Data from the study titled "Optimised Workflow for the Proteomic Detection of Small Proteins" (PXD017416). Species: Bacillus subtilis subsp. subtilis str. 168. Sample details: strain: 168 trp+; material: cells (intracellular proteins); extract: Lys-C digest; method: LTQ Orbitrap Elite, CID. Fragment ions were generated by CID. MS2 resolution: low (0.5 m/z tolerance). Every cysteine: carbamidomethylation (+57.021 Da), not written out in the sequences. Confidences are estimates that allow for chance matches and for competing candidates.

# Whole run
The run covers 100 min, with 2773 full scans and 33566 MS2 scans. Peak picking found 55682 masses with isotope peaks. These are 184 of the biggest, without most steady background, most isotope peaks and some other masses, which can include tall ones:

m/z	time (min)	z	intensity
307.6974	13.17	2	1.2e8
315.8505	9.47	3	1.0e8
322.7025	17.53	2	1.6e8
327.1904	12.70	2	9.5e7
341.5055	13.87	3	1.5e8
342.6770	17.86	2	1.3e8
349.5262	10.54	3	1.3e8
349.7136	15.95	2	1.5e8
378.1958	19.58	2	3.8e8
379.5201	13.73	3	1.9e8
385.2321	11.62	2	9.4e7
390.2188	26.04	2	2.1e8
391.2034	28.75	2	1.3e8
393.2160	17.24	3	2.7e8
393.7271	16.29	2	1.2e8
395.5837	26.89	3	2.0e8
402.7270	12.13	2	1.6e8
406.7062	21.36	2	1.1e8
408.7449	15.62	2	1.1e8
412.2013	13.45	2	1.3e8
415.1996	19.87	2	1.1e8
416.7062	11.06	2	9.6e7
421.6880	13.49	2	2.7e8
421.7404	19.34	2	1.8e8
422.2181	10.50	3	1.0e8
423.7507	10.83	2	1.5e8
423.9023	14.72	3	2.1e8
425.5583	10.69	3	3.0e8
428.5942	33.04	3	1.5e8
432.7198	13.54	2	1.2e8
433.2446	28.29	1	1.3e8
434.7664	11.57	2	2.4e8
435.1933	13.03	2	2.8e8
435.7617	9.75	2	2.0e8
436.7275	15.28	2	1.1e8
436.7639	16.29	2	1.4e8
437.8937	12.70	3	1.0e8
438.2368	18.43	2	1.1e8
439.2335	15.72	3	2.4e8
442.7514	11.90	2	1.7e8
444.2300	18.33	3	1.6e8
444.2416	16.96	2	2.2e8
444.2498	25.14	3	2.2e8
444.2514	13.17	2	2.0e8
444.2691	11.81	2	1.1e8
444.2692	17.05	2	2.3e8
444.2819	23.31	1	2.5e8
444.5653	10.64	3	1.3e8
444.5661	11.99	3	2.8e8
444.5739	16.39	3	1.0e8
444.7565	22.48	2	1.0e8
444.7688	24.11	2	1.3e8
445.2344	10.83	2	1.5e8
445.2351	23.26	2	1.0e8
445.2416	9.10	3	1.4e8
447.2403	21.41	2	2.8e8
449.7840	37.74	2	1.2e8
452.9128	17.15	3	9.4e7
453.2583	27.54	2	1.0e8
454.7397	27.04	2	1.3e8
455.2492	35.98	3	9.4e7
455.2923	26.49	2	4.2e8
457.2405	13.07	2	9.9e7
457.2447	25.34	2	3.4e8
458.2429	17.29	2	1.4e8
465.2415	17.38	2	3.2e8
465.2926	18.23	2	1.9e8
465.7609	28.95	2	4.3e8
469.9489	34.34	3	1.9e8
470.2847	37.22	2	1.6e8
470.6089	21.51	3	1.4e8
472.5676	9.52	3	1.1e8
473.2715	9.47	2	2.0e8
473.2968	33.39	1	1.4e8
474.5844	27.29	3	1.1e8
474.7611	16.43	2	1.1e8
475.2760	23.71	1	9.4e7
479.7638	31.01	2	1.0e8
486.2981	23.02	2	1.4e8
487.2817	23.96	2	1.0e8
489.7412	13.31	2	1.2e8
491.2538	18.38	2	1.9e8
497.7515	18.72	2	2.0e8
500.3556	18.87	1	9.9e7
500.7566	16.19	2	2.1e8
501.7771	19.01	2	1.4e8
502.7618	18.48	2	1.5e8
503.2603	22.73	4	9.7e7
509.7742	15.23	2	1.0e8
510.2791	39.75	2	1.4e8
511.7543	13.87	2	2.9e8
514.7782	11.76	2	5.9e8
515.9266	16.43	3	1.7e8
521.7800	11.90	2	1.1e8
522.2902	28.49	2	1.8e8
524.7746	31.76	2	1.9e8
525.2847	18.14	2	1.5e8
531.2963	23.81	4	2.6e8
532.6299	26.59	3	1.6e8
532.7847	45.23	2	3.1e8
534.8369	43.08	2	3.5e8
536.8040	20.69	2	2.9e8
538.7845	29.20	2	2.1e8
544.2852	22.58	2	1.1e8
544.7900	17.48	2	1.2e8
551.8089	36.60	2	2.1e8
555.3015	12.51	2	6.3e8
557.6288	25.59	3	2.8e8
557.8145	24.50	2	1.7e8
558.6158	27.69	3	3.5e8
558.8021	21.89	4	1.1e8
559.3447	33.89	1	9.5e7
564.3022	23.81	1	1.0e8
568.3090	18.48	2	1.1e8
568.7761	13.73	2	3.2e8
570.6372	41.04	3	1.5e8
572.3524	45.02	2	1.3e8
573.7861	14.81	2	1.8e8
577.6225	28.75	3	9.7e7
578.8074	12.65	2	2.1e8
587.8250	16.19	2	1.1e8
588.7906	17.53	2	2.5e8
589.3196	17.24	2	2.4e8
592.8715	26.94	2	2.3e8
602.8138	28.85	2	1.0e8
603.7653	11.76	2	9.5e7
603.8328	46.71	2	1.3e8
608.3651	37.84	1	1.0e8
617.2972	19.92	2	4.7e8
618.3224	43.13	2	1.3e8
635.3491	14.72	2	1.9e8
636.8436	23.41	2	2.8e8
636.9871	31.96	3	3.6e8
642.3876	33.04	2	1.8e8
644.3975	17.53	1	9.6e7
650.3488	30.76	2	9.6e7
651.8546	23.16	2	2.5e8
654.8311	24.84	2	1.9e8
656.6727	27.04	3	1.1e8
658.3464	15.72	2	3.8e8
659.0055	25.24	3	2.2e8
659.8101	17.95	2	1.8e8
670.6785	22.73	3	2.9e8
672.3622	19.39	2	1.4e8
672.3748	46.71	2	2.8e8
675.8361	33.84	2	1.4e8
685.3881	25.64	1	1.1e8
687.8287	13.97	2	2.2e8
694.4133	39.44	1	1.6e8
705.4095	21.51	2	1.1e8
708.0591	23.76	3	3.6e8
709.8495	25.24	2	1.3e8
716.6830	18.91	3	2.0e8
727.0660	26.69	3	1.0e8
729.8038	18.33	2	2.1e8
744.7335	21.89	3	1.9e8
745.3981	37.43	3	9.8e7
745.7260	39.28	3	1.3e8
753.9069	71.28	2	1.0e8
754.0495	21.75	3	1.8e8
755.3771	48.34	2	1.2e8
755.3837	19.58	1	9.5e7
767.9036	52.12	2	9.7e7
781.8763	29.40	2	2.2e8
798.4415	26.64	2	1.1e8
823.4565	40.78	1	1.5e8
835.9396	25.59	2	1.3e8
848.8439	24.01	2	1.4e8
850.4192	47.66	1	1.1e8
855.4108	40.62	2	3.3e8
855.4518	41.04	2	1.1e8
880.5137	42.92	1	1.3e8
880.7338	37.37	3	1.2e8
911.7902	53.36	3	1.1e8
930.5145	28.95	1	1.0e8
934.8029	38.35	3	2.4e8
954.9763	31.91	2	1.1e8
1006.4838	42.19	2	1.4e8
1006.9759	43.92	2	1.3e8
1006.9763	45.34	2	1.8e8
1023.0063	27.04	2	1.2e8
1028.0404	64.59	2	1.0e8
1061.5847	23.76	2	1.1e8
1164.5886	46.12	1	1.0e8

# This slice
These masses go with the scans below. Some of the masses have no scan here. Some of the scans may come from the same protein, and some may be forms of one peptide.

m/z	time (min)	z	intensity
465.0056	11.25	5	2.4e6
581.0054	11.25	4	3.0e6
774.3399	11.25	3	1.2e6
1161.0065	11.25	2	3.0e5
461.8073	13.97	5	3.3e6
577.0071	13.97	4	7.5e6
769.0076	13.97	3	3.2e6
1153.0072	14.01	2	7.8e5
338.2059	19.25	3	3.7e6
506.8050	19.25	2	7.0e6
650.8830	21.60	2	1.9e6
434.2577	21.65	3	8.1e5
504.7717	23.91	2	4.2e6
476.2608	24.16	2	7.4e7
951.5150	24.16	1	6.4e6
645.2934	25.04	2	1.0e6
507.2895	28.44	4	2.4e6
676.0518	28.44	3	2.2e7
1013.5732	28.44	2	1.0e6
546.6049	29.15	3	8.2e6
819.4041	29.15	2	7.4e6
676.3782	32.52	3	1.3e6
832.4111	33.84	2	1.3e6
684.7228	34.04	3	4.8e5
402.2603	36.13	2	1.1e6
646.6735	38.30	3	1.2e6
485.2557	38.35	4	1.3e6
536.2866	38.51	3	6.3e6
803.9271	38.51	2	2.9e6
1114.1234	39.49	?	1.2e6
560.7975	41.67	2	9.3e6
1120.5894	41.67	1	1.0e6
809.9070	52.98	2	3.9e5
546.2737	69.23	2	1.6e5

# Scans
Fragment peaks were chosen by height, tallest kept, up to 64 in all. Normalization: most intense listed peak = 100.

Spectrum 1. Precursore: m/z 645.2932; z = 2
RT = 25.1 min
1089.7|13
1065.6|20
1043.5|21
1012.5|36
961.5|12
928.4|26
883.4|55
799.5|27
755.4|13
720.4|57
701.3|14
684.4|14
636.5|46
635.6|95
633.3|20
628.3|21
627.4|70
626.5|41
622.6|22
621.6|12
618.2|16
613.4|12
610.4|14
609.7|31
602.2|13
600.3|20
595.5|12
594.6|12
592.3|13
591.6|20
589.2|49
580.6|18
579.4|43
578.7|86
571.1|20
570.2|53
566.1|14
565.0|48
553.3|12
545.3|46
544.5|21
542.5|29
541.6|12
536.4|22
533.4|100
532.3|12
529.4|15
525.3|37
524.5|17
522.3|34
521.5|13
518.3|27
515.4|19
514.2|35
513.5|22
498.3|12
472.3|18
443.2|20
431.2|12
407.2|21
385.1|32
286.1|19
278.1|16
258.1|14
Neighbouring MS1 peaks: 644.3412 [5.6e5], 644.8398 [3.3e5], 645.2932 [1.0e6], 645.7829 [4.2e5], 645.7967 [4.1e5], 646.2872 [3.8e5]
Annotation: 278.1 is b2, 407.2 is b3, 431.2 is y4, 518.3 is y5, 570.2 is b4, 571.1 is b4+i, 589.2 is y6, 701.3 is b5, 720.4 is y7, 883.4 is y8, 1012.5 is y9
Peptide matches: {"YNEYMASINGK": 0.99}

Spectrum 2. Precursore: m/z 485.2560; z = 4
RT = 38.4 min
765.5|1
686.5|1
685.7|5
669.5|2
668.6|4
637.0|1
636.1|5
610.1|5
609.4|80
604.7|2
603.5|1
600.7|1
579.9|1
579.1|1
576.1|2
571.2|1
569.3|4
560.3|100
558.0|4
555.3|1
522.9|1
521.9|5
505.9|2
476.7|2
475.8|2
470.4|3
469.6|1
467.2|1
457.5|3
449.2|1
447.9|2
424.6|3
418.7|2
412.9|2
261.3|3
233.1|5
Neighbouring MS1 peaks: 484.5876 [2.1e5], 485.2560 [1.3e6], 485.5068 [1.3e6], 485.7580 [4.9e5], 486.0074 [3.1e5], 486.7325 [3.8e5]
Annotation: 233.1 is a2, 261.3 is b2, 470.4 is y3, 521.9 is y12^3, 560.3 is y13^3, 569.3 is y4, 609.4 is y14^3, 636.1 is b10^2, 685.7 is b11^2
Peptide matches: {"LFDVQHNRFLVVYCK": 0.99}

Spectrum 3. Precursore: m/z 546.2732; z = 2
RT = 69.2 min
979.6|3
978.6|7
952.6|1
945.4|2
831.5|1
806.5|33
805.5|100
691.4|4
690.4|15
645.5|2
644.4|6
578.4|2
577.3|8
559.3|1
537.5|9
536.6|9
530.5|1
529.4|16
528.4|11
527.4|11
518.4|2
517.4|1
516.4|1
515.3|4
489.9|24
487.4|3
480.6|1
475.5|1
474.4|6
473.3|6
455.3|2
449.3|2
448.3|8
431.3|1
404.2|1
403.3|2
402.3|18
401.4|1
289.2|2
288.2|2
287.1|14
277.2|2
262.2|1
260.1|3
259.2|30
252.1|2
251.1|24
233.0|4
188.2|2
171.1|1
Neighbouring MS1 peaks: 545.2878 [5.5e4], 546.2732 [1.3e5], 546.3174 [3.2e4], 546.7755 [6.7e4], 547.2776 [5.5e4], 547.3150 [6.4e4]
Annotation: 259.2 is a2, 262.2 is y2, 287.1 is b2, 289.2 is y4^2, 402.3 is b3, 403.3 is b3+i, 448.3 is y3, 449.3 is y3+i, 487.4 is a4, 515.3 is b4, 516.4 is b4+i, 537.5 is p-H2O^2, 577.3 is y4, 578.4 is y4+i, 644.4 is b5, 645.5 is b5+i, 690.4 is y5, 691.4 is y5+i, 805.5 is y6, 806.5 is y6+i
Peptide matches: {"(+26.02)-IFDLEWDK": 0.60, "anything else": 0.40}

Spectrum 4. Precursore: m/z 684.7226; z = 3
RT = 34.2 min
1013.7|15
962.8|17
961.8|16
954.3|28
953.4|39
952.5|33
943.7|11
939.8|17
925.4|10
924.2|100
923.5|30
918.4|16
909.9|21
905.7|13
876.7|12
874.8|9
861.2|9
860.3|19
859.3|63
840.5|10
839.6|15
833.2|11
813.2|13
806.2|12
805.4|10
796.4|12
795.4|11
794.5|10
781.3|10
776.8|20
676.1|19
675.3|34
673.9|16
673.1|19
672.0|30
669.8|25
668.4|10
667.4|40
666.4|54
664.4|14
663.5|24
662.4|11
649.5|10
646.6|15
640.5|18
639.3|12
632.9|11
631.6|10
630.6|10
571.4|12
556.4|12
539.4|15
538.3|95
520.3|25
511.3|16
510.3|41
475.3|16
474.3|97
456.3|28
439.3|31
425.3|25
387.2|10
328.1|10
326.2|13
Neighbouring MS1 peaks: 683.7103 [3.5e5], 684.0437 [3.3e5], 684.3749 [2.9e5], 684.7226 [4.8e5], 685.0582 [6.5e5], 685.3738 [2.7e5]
Annotation: no ion series assigned
Peptide matches: no confident match

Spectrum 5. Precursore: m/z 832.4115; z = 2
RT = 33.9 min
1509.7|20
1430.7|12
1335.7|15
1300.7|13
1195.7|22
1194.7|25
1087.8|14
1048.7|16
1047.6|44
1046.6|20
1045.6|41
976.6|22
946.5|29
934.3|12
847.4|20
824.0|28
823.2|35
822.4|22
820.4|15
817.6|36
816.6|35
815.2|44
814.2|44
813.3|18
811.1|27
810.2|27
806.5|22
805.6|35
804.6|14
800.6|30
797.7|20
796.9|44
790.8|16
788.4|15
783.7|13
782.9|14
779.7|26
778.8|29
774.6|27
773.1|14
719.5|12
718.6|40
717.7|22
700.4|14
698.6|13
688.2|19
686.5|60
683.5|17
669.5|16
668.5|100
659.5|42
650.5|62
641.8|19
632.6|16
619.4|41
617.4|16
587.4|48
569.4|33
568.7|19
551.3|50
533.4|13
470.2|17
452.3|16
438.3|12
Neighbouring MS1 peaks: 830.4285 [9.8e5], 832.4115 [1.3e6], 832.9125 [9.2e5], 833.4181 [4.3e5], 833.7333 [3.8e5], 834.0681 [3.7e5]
Annotation: 452.3 is b4-H2O, 470.2 is b4, 617.4 is b5, 619.4 is y6, 659.5 is b12^2, 718.6 is y7, 719.5 is y7+i, 817.6 is b7, 823.2 is p-H2O^2, 847.4 is y8, 946.5 is b8, 976.6 is y9, 1045.6 is b9, 1046.6 is b9+i, 1047.6 is y10, 1048.7 is y10+i, 1194.7 is y11, 1195.7 is y11+i, 1300.7 is b12-NH3, 1430.7 is b13, 1509.7 is y14
Peptide matches: {"(+26.02)-KGEEFAEEVGNTISK": 0.75, "anything else": 0.25}

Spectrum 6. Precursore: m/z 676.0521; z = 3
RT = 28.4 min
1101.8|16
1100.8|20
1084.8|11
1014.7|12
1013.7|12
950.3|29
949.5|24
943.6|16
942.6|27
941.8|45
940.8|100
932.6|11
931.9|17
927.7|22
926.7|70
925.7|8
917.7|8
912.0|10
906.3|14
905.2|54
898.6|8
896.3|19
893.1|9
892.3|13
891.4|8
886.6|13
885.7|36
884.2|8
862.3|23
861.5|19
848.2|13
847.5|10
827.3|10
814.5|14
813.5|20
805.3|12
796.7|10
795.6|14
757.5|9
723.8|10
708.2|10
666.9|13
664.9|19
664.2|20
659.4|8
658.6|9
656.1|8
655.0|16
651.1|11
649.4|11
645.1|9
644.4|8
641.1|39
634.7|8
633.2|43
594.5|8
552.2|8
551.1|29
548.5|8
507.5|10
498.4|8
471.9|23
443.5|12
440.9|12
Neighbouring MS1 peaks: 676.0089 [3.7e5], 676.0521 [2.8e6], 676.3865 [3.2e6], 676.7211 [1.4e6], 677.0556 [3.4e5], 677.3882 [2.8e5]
Annotation: 443.5 is y8^2, 471.9 is y9^2, 507.5 is y10^2 or b9^2, 551.1 is y11^2, 633.2 is y18^3, 651.1 is y13^2, 708.2 is y14^2, 757.5 is y15^2, 805.3 is b15^2, 813.5 is b7, 885.7 is y8, 886.6 is y8+i, 892.3 is y17^2, 898.6 is a8, 905.2 is b17^2, 926.7 is b8, 927.7 is b8+i, 940.8 is b18^2, 1013.7 is y10, 1084.8 is b10, 1100.8 is y11, 1101.8 is y11+i
Peptide matches: {"ENIRVNSISAGPIRTLSAK": 0.99}

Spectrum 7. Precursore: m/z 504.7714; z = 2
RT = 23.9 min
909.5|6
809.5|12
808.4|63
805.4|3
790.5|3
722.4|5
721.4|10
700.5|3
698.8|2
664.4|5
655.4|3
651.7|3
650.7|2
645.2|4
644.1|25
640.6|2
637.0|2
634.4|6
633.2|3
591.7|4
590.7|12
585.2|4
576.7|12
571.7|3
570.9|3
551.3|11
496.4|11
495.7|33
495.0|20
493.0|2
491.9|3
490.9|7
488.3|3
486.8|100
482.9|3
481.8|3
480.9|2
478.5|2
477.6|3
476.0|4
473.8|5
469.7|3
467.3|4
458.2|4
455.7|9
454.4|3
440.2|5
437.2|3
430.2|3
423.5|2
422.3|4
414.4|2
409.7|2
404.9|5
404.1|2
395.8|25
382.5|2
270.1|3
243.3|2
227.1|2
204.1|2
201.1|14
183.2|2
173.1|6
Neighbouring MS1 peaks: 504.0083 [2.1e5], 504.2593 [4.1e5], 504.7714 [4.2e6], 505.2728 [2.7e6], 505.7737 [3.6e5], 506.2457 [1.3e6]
Annotation: no ion series assigned
Peptide matches: unassigned

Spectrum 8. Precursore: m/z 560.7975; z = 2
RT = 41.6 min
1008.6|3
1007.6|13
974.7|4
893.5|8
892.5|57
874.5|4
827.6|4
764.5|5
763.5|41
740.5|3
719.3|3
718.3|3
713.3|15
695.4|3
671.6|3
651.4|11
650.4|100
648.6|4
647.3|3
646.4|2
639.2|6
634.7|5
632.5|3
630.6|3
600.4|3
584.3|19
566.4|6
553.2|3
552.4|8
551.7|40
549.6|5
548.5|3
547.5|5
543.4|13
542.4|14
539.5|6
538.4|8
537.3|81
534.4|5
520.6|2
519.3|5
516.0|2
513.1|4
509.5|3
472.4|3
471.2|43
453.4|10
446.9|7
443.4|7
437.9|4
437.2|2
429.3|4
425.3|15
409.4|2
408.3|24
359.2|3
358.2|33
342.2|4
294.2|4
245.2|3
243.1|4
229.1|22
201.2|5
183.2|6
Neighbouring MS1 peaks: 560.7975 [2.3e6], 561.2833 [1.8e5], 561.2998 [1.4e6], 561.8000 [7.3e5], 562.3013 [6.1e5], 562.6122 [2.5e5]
Annotation: 201.2 is a2, 229.1 is b2, 294.2 is y2, 358.2 is b3, 359.2 is b3+i, 408.3 is y3, 409.4 is y3+i, 446.9 is y7^2, 453.4 is b4-H2O, 471.2 is b4, 472.4 is b4+i, 519.3 is y4-H2O, 537.3 is y4, 538.4 is y4+i, 551.7 is p-H2O^2, 566.4 is b5-H2O, 584.3 is b5, 650.4 is y5, 651.4 is y5+i, 695.4 is b6-H2O, 713.3 is b6, 763.5 is y6, 764.5 is y6+i, 827.6 is b7, 874.5 is y7-H2O, 892.5 is y7, 893.5 is y7+i, 974.7 is b8, 1007.6 is y8, 1008.6 is y8+i
Peptide matches: {"LDELLENFK": 0.99}

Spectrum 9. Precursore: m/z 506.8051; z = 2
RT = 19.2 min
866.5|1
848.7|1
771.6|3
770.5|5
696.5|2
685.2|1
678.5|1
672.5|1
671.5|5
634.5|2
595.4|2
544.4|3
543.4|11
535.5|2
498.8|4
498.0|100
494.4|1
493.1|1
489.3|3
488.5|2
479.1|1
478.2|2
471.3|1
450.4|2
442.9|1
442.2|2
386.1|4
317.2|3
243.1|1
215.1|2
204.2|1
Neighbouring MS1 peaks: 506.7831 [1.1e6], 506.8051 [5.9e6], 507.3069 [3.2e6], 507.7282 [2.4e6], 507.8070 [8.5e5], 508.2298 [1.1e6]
Annotation: 204.2 is y2, 317.2 is y3, 386.1 is y7^2, 498.0 is p-H2O^2, 543.4 is y5, 544.4 is y5+i, 671.5 is y6, 672.5 is y6+i, 696.5 is b6, 770.5 is y7, 771.6 is y7+i
Peptide matches: {"EIVKPELGK": 0.99}

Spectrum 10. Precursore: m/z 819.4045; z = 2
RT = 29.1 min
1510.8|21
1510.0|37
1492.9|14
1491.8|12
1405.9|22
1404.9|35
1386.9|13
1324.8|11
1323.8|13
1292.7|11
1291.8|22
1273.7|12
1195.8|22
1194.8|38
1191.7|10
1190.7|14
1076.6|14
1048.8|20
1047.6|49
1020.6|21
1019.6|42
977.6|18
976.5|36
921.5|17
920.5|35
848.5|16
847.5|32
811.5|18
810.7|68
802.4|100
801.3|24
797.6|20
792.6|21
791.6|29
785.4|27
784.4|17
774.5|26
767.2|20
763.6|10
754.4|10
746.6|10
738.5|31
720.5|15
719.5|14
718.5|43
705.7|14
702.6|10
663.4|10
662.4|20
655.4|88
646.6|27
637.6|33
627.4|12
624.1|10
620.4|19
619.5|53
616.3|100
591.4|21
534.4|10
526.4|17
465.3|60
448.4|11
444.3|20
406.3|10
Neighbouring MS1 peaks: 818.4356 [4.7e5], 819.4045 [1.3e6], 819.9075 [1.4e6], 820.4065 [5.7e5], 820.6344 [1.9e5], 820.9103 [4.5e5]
Annotation: 444.3 is b4, 448.4 is y4, 591.4 is b5, 619.5 is y6, 620.4 is y6+i, 646.6 is b12^2, 662.4 is b6, 663.4 is b6+i, 718.5 is y7, 719.5 is y7+i, 746.6 is b14^2 or y14-H2O^2, 774.5 is b7-NH3, 791.6 is b7, 810.7 is p-H2O^2, 847.5 is y8, 848.5 is y8+i, 920.5 is b8, 921.5 is b8+i, 976.5 is y9, 977.6 is y9+i, 1019.6 is b9, 1020.6 is b9+i, 1047.6 is y10, 1048.8 is y10+i, 1076.6 is b10, 1190.7 is b11, 1191.7 is b11+i, 1194.8 is y11, 1195.8 is y11+i, 1273.7 is b12-H2O, 1291.8 is b12, 1292.7 is b12+i, 1323.8 is y12, 1324.8 is y12+i, 1404.9 is b13, 1405.9 is b13+i, 1491.8 is b14, 1492.9 is y14-NH3, 1510.0 is y14, 1510.8 is y14+i
Peptide matches: {"KGEEFAEEVGNTISK": 0.99}

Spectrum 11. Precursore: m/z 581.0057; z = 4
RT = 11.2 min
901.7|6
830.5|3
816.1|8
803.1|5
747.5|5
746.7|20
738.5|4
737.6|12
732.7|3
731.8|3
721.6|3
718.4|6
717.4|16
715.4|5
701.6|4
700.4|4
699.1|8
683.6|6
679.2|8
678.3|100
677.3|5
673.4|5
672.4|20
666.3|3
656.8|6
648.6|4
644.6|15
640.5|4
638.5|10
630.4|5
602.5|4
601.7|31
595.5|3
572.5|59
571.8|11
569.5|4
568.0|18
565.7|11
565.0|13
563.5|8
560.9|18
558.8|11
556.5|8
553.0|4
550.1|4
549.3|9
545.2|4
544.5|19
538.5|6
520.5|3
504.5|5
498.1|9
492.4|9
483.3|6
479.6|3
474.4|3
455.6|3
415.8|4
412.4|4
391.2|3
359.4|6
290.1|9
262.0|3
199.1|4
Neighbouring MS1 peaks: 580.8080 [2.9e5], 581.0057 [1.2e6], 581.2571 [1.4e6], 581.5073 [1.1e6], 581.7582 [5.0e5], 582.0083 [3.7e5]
Annotation: 262.0 is a2, 290.1 is b2, 391.2 is b3, 483.3 is y5, 498.1 is b14^3, 544.5 is y16^3, 549.3 is a5, 601.7 is y18^3, 630.4 is y6, 644.6 is y19^3, 648.6 is y13^2, 678.3 is y20^3, 717.4 is y7, 718.4 is y7+i, 737.6 is b14-H2O^2, 746.7 is b14^2, 816.1 is y16^2, 830.5 is y8
Peptide matches: {"CETEGNPHTHEAGALSM(+15.99)AHAGK": 0.98}

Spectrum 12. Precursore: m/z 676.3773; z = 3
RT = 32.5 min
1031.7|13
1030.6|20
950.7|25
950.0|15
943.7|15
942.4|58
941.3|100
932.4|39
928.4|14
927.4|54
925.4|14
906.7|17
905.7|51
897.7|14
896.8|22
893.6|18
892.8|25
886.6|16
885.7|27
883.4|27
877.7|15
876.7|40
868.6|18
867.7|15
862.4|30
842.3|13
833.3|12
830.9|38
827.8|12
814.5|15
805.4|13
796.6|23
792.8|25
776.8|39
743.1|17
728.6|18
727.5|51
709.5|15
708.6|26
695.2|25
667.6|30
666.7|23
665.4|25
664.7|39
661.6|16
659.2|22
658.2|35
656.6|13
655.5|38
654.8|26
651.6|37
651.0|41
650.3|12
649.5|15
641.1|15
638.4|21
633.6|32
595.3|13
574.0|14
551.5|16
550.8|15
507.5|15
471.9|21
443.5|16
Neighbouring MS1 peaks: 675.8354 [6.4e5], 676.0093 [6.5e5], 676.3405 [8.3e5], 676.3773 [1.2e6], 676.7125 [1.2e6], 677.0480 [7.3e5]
Against scan 6, the neutral mass is about 0.98 Da heavier. Recurring here: scan 6's b15^2, b18^2, y8, y9^2, y11^2, y13^2, y14^2 and y18^3.
Annotation: 471.9 is y9^2, 507.5 is y10^2, 550.8 is y11^2, 633.6 is y18^3, 651.0 is y13^2, 708.6 is y14^2, 727.5 is b6, 728.6 is b6+i, 805.4 is b15^2, 814.5 is b7, 885.7 is y8, 886.6 is y8+i, 892.8 is y17^2, 905.7 is b17^2, 927.4 is b8, 928.4 is b8+i, 941.3 is b18^2
Peptide matches: {"ENIRVN(+0.98)SISAGPIRTLSAK": 0.85, "EN(+0.98)IRVNSISAGPIRTLSAK": 0.10}
Same sequence; the site is what is uncertain.

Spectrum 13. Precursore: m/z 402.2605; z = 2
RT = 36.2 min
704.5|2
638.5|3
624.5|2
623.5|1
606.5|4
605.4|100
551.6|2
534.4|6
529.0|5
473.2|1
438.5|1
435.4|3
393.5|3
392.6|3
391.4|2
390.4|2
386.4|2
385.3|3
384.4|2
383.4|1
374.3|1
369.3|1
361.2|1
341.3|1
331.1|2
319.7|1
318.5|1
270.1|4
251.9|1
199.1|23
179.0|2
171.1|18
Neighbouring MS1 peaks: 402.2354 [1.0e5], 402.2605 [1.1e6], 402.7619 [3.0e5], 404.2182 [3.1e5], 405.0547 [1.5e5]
Annotation: 171.1 is a2, 199.1 is b2, 270.1 is b3, 369.3 is b4, 435.4 is y3, 534.4 is y4, 605.4 is y5, 606.5 is y5+i, 638.5 is b6
Peptide matches: {"VVAVRIF": 0.99}

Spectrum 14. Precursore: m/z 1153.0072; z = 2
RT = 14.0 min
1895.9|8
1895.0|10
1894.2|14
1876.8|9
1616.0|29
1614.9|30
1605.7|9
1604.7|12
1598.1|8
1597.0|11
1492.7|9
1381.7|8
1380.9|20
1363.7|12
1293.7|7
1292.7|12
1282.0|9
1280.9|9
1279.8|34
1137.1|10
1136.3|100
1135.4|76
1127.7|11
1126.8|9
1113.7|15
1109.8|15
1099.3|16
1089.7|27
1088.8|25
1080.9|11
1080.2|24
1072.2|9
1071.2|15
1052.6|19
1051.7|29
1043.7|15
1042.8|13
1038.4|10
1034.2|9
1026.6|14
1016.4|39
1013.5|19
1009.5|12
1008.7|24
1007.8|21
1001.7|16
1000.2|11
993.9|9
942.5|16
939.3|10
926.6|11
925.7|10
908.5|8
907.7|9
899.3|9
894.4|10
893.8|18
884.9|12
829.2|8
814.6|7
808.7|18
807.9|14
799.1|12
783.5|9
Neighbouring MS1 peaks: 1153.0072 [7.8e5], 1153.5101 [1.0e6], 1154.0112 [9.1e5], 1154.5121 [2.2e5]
Annotation: 814.6 is y8, 893.8 is y18^2, 908.5 is b8-NH3, 942.5 is y10, 1008.7 is y20^2 or b9-H2O, 1013.5 is y11, 1016.4 is b19^2, 1026.6 is b9, 1135.4 is a10, 1279.8 is y13, 1280.9 is y13+i, 1292.7 is b11, 1293.7 is b11+i, 1363.7 is b12, 1380.9 is y14, 1381.7 is y14+i, 1604.7 is b15, 1605.7 is b15+i, 1614.9 is y16, 1616.0 is y16+i, 1876.8 is b18-NH3
Peptide matches: {"CETEGNPHTHEAGALSMAHAGK": 0.99}

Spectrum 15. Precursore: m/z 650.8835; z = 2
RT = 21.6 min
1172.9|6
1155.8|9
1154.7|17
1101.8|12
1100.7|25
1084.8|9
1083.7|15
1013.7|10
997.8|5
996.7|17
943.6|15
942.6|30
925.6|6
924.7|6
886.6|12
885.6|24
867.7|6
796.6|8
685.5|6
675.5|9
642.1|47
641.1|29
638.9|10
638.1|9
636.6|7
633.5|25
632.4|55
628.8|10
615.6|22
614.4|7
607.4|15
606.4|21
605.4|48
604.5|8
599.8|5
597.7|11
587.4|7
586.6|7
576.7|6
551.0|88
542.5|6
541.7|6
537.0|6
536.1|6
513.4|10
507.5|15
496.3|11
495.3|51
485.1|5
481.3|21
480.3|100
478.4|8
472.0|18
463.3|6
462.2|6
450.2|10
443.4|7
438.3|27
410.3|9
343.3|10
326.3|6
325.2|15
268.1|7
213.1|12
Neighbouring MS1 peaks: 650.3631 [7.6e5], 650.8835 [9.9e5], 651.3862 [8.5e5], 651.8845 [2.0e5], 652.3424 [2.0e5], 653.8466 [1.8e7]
Against scan 6, the neutral mass is about 725.38 Da lighter. Shared peaks include scan 6's y8, y8^2, y9^2, y10, y11 and y11^2.
Annotation: 443.4 is y8^2, 472.0 is y9^2, 495.3 is b6-H2O, 496.3 is b6-H2O+i, 507.5 is y10^2, 513.4 is b6, 551.0 is y11^2, 642.1 is p-H2O^2, 675.5 is y6, 867.7 is y8-H2O, 885.6 is y8, 886.6 is y8+i, 924.7 is y9-H2O, 925.6 is y9-NH3, 942.6 is y9, 943.6 is y9+i, 996.7 is b10, 997.8 is b10+i, 1013.7 is y10, 1083.7 is b11, 1084.8 is b11+i, 1100.7 is y11, 1101.8 is y11+i, 1154.7 is b12, 1155.8 is b12+i
Peptide matches: {"SISAGPIRTLSAK": 0.99}

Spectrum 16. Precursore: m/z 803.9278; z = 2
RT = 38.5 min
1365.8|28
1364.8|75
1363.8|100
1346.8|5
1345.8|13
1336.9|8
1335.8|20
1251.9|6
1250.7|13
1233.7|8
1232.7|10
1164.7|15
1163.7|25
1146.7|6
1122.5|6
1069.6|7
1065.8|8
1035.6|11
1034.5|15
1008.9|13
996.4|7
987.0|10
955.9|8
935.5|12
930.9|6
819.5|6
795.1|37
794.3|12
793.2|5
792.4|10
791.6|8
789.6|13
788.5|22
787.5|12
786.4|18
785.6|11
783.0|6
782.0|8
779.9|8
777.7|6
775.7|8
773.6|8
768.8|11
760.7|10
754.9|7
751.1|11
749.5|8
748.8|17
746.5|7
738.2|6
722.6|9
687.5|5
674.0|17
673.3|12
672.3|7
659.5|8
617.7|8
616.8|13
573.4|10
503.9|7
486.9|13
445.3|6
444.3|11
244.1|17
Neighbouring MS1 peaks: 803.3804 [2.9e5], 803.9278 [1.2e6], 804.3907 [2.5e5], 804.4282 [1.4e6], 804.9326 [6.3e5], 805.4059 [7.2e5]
Annotation: 244.1 is y2, 444.3 is y4, 573.4 is y5, 659.5 is b5, 722.6 is y12^2, 788.5 is b6, 789.6 is b6+i, 795.1 is p-H2O^2, 819.5 is y7, 935.5 is b7, 1034.5 is b8, 1035.6 is b8+i, 1146.7 is b9-NH3, 1163.7 is b9, 1164.7 is b9+i, 1232.7 is b10-H2O, 1250.7 is b10, 1251.9 is b10+i, 1335.8 is a11, 1345.8 is b11-H2O, 1363.8 is b11, 1364.8 is b11+i
Peptide matches: {"YPREIEFVESLPK": 0.99}

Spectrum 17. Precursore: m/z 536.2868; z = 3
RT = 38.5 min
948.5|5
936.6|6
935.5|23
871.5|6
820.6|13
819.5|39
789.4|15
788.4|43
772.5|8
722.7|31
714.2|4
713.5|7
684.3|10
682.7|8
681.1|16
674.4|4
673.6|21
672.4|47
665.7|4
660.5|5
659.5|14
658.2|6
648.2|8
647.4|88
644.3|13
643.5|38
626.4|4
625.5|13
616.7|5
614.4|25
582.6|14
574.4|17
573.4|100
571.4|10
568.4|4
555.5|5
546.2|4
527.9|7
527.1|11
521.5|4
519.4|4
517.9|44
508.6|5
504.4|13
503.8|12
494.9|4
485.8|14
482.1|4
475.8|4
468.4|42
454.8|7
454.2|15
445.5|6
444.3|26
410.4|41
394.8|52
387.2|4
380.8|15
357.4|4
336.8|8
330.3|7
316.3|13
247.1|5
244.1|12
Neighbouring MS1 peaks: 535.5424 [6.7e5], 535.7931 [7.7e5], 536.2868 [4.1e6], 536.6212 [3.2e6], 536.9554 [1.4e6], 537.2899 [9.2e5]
The same neutral mass as scan 16, in a different charge state and at about the same time. Recurring here: scan 16's b5, b6, b7, y2, y4, y5, y7 and y12^2.
Annotation: 244.1 is y2, 330.3 is b5^2, 336.8 is y6^2, 357.4 is y3, 394.8 is b6^2, 410.4 is y7^2, 444.3 is y4, 445.5 is y4+i, 468.4 is b7^2, 517.9 is b8^2, 546.2 is b4, 555.5 is y5-H2O, 573.4 is y5, 574.4 is y5+i, 582.6 is b9^2, 659.5 is b5, 660.5 is b5+i, 672.4 is y6, 673.6 is y6+i, 682.7 is b11^2, 713.5 is y12-H2O^2, 722.7 is y12^2, 788.4 is b6, 789.4 is b6+i, 819.5 is y7, 820.6 is y7+i, 935.5 is b7, 936.6 is b7+i, 948.5 is y8
Peptide matches: {"YPREIEFVESLPK": 0.99}

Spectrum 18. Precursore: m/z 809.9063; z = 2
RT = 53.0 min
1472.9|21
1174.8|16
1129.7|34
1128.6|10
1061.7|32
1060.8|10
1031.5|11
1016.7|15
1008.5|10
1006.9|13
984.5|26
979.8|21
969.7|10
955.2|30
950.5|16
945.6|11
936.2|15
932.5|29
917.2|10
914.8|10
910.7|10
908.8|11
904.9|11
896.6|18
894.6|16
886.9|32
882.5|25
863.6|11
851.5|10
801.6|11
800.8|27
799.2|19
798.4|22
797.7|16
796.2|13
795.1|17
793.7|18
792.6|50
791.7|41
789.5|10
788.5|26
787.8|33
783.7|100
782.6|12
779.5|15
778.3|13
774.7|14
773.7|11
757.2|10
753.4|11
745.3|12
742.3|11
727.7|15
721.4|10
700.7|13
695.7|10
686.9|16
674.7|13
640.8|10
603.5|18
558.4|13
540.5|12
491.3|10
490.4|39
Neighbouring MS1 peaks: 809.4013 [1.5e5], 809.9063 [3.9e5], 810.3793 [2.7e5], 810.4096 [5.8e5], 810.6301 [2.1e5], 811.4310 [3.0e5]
Annotation: 490.4 is y4, 491.3 is y4+i, 540.5 is b5-H2O, 558.4 is b5, 603.5 is y5, 674.7 is y6, 798.4 is b7-H2O, 932.5 is y8, 945.6 is b8, 1016.7 is b9, 1061.7 is y9, 1129.7 is b10, 1174.8 is y10, 1472.9 is b13
Peptide matches: {"DIDTLQ(+0.98)EEAITEIK": 0.99}

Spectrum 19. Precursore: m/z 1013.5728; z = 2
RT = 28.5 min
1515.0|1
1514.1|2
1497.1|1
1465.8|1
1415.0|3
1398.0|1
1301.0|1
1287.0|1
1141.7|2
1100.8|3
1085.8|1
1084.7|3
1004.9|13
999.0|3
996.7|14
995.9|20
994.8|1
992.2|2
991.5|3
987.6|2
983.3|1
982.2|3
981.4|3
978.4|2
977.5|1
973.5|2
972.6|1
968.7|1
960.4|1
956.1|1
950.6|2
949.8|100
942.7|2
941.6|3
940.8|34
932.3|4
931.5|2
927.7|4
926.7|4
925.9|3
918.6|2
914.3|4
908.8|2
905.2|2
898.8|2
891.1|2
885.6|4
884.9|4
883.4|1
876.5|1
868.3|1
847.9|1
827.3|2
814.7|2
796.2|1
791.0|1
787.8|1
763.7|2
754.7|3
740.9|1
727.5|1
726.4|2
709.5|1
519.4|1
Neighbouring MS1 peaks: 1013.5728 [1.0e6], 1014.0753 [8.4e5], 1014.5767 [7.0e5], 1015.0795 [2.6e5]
The same neutral mass as scan 6, at another charge and at about the same time. The peaks in common include scan 6's b8, b10, b17^2, b18^2, y8 and y11.
Annotation: 754.7 is b14^2, 885.6 is y8, 905.2 is b17^2, 926.7 is b8, 940.8 is b18^2, 1004.9 is p-H2O^2, 1084.7 is b10, 1085.8 is b10+i, 1100.8 is y11, 1415.0 is y14, 1514.1 is y15, 1515.0 is y15+i
Peptide matches: {"ENIRVNSISAGPIRTLSAK": 0.99}

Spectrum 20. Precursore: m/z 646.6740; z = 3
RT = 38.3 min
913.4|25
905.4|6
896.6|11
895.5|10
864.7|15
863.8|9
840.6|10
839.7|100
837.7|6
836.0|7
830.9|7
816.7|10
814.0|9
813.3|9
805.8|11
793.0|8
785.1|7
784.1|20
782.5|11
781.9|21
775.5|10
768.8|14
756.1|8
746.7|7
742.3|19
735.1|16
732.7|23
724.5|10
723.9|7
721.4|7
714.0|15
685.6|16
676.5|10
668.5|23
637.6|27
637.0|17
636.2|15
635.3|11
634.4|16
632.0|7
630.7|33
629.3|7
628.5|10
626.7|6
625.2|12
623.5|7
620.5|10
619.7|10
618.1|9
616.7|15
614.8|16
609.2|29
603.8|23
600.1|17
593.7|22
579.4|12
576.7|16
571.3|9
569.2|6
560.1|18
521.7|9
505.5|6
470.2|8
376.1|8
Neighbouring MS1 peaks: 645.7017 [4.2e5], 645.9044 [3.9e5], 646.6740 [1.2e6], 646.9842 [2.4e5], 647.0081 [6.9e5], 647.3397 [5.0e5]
Annotation: 600.1 is y9^2, 603.8 is b5, 636.2 is b10^2, 732.7 is y11^2, 781.9 is y6, 816.7 is b13^2, 839.7 is y13^2, 913.4 is y14^2
Peptide matches: {"LFDVQHNRFLVVYCK": 0.99}

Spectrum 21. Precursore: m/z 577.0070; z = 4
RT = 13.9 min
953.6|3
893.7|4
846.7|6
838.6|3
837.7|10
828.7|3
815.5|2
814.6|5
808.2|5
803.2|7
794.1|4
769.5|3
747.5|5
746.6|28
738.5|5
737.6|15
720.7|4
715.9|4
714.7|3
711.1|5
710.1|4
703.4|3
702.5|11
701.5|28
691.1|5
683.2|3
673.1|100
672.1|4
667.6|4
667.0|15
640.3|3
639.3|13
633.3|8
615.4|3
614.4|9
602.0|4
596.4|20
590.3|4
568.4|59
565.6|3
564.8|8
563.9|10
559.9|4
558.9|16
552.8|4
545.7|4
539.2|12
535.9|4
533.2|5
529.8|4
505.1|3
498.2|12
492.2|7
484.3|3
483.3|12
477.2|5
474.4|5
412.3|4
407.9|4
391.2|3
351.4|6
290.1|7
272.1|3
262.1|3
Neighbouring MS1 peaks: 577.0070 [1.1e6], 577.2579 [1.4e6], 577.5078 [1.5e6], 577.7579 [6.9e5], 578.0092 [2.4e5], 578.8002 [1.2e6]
Against scan 11, the neutral mass is about 15.99 Da lighter. Shared peaks include scan 11's b2, b3, b14^2 and y5. Moved by the same mass, divided by the ion's charge: scan 11's y6 to 614.4, y7 to 701.5, y8 to 814.6, y16^3 to 539.2, y19^3 to 639.3.
Annotation: 262.1 is a2, 272.1 is b2-H2O, 290.1 is b2, 391.2 is b3, 412.3 is y4, 483.3 is y5, 484.3 is y5+i, 498.2 is b14^3 or y11-H2O^2, 539.2 is y16^3, 596.4 is y6-H2O or y18^3, 614.4 is y6, 615.4 is y6+i, 639.3 is y19^3, 673.1 is y20^3, 701.5 is y7, 702.5 is y7+i, 737.6 is b14-H2O^2, 746.6 is b14^2, 814.6 is y8, 815.5 is y8+i, 837.7 is b16-H2O^2
Peptide matches: {"CETEGNPHTHEAGALSMAHAGK": 0.99}

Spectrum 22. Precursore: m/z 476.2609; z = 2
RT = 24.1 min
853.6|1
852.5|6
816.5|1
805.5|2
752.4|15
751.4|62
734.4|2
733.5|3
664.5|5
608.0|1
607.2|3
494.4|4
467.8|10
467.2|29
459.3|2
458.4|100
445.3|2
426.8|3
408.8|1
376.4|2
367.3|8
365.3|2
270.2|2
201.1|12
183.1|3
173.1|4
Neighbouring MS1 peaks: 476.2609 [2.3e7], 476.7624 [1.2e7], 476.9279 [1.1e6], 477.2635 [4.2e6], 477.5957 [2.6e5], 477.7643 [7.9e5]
Annotation: 173.1 is a2, 183.1 is b2-H2O, 201.1 is b2, 270.2 is b3-H2O, 365.3 is y3, 367.3 is y7-H2O^2, 376.4 is y7^2, 426.8 is y8^2, 458.4 is b5, 459.3 is b5+i, 467.2 is p-H2O^2, 494.4 is y4, 664.5 is y6, 733.5 is y7-H2O, 751.4 is y7, 752.4 is y7+i, 805.5 is b8, 852.5 is y8, 853.6 is y8+i
Peptide matches: {"VTSGLEFAK": 0.99}

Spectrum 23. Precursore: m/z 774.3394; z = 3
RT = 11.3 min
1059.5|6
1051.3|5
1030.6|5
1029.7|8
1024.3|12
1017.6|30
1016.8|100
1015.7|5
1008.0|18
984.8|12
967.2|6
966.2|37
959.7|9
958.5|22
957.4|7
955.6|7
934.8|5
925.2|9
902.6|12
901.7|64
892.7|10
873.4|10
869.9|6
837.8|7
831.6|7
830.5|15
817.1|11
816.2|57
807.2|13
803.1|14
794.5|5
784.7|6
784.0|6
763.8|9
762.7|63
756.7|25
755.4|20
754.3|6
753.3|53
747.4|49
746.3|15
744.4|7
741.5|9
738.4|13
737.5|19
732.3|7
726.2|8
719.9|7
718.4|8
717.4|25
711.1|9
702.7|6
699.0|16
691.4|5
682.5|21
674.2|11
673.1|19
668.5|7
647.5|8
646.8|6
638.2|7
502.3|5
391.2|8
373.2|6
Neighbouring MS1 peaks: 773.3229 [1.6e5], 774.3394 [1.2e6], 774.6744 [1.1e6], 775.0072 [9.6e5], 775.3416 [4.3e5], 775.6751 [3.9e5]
Same neutral mass as scan 11, at another charge and at about the same time. The peaks in common include scan 11's b3, b14^2, y7, y8 and y16^2.
Annotation: 373.2 is b3-H2O, 391.2 is b3, 502.3 is b4-H2O, 646.8 is b11^2, 682.5 is b12^2, 691.4 is b6, 699.0 is y14^2, 711.1 is b13^2, 717.4 is y7, 718.4 is y7+i, 737.5 is b14-H2O^2, 746.3 is b14^2, 803.1 is b15^2, 816.2 is y16^2, 830.5 is y8, 831.6 is y8+i, 873.4 is y17^2, 901.7 is y18^2 or y9, 925.2 is b8, 955.6 is b18^2, 958.5 is y10, 959.7 is y10+i, 966.2 is y19^2, 1016.8 is y20^2, 1024.3 is b19^2, 1029.7 is y11, 1030.6 is y11+i, 1059.5 is b20^2
Peptide matches: {"CETEGNPHTHEAGALSM(+15.99)AHAGK": 0.99}

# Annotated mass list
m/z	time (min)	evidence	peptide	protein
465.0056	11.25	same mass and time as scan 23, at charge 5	CETEGNPHTHEAGALSM(+15.99)AHAGK	ppiB
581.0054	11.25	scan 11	CETEGNPHTHEAGALSM(+15.99)AHAGK	ppiB
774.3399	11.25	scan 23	CETEGNPHTHEAGALSM(+15.99)AHAGK	ppiB
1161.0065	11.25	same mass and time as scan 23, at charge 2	CETEGNPHTHEAGALSM(+15.99)AHAGK	ppiB
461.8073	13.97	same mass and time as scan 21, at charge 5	CETEGNPHTHEAGALSMAHAGK	ppiB
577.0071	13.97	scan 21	CETEGNPHTHEAGALSMAHAGK	ppiB
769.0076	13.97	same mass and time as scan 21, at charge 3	CETEGNPHTHEAGALSMAHAGK	ppiB
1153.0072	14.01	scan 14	CETEGNPHTHEAGALSMAHAGK	ppiB
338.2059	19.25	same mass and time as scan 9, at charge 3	EIVKPELGK	ywqH
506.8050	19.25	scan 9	EIVKPELGK	ywqH
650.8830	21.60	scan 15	SISAGPIRTLSAK	fabI
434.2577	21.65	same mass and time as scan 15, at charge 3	SISAGPIRTLSAK	fabI
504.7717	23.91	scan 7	unknown	-
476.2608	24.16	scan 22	VTSGLEFAK	ppiB
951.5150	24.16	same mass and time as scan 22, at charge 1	VTSGLEFAK	ppiB
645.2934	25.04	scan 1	YNEYMASINGK	ywqH
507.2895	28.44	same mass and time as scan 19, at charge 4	ENIRVNSISAGPIRTLSAK	fabI
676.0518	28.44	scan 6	ENIRVNSISAGPIRTLSAK	fabI
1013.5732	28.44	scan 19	ENIRVNSISAGPIRTLSAK	fabI
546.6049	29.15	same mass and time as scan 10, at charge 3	KGEEFAEEVGNTISK	ywqH
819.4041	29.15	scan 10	KGEEFAEEVGNTISK	ywqH
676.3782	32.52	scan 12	ENIRVN(+0.98)SISAGPIRTLSAK (site uncertain)	fabI
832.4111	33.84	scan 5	(+26.02)-KGEEFAEEVGNTISK (uncertain)	ywqH, if the peptide is right
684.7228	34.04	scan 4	unknown	-
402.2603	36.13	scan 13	VVAVRIF	mtnD
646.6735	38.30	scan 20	LFDVQHNRFLVVYCK	ypzJ
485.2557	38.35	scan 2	LFDVQHNRFLVVYCK	ypzJ
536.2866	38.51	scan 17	YPREIEFVESLPK	ytcI
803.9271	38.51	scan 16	YPREIEFVESLPK	ytcI
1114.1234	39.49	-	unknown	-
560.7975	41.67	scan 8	LDELLENFK	mtnD
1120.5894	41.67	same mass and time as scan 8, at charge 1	LDELLENFK	mtnD
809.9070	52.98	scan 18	DIDTLQ(+0.98)EEAITEIK	ywqH
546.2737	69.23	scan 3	(+26.02)-IFDLEWDK (uncertain)	ywqH, if the peptide is right

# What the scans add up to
- Scans 1, 9, 10 and 18: 4 peptides of Protein YwqH (ywqH, P96720). These scans cover residues 34-56, 85-95 and 122-136 of its 140 residues. Scans 3 and 5 may belong here too.
- Scans 6, 12, 15 and 19: 2 peptides of Enoyl-[acyl-carrier-protein] reductase [NADH] FabI (fabI, P54616). These scans cover residues 182-200 of its 258 residues.
- Scans 8 and 13: 2 peptides of Acireductone dioxygenase (mtnD, O31669). These scans cover residues 89-97 and 155-161 of its 178 residues.
- Scans 11, 14, 21, 22 and 23: 2 peptides of Peptidyl-prolyl cis-trans isomerase B (ppiB, P35137). These scans cover residues 72-93 and 120-128 of its 143 residues.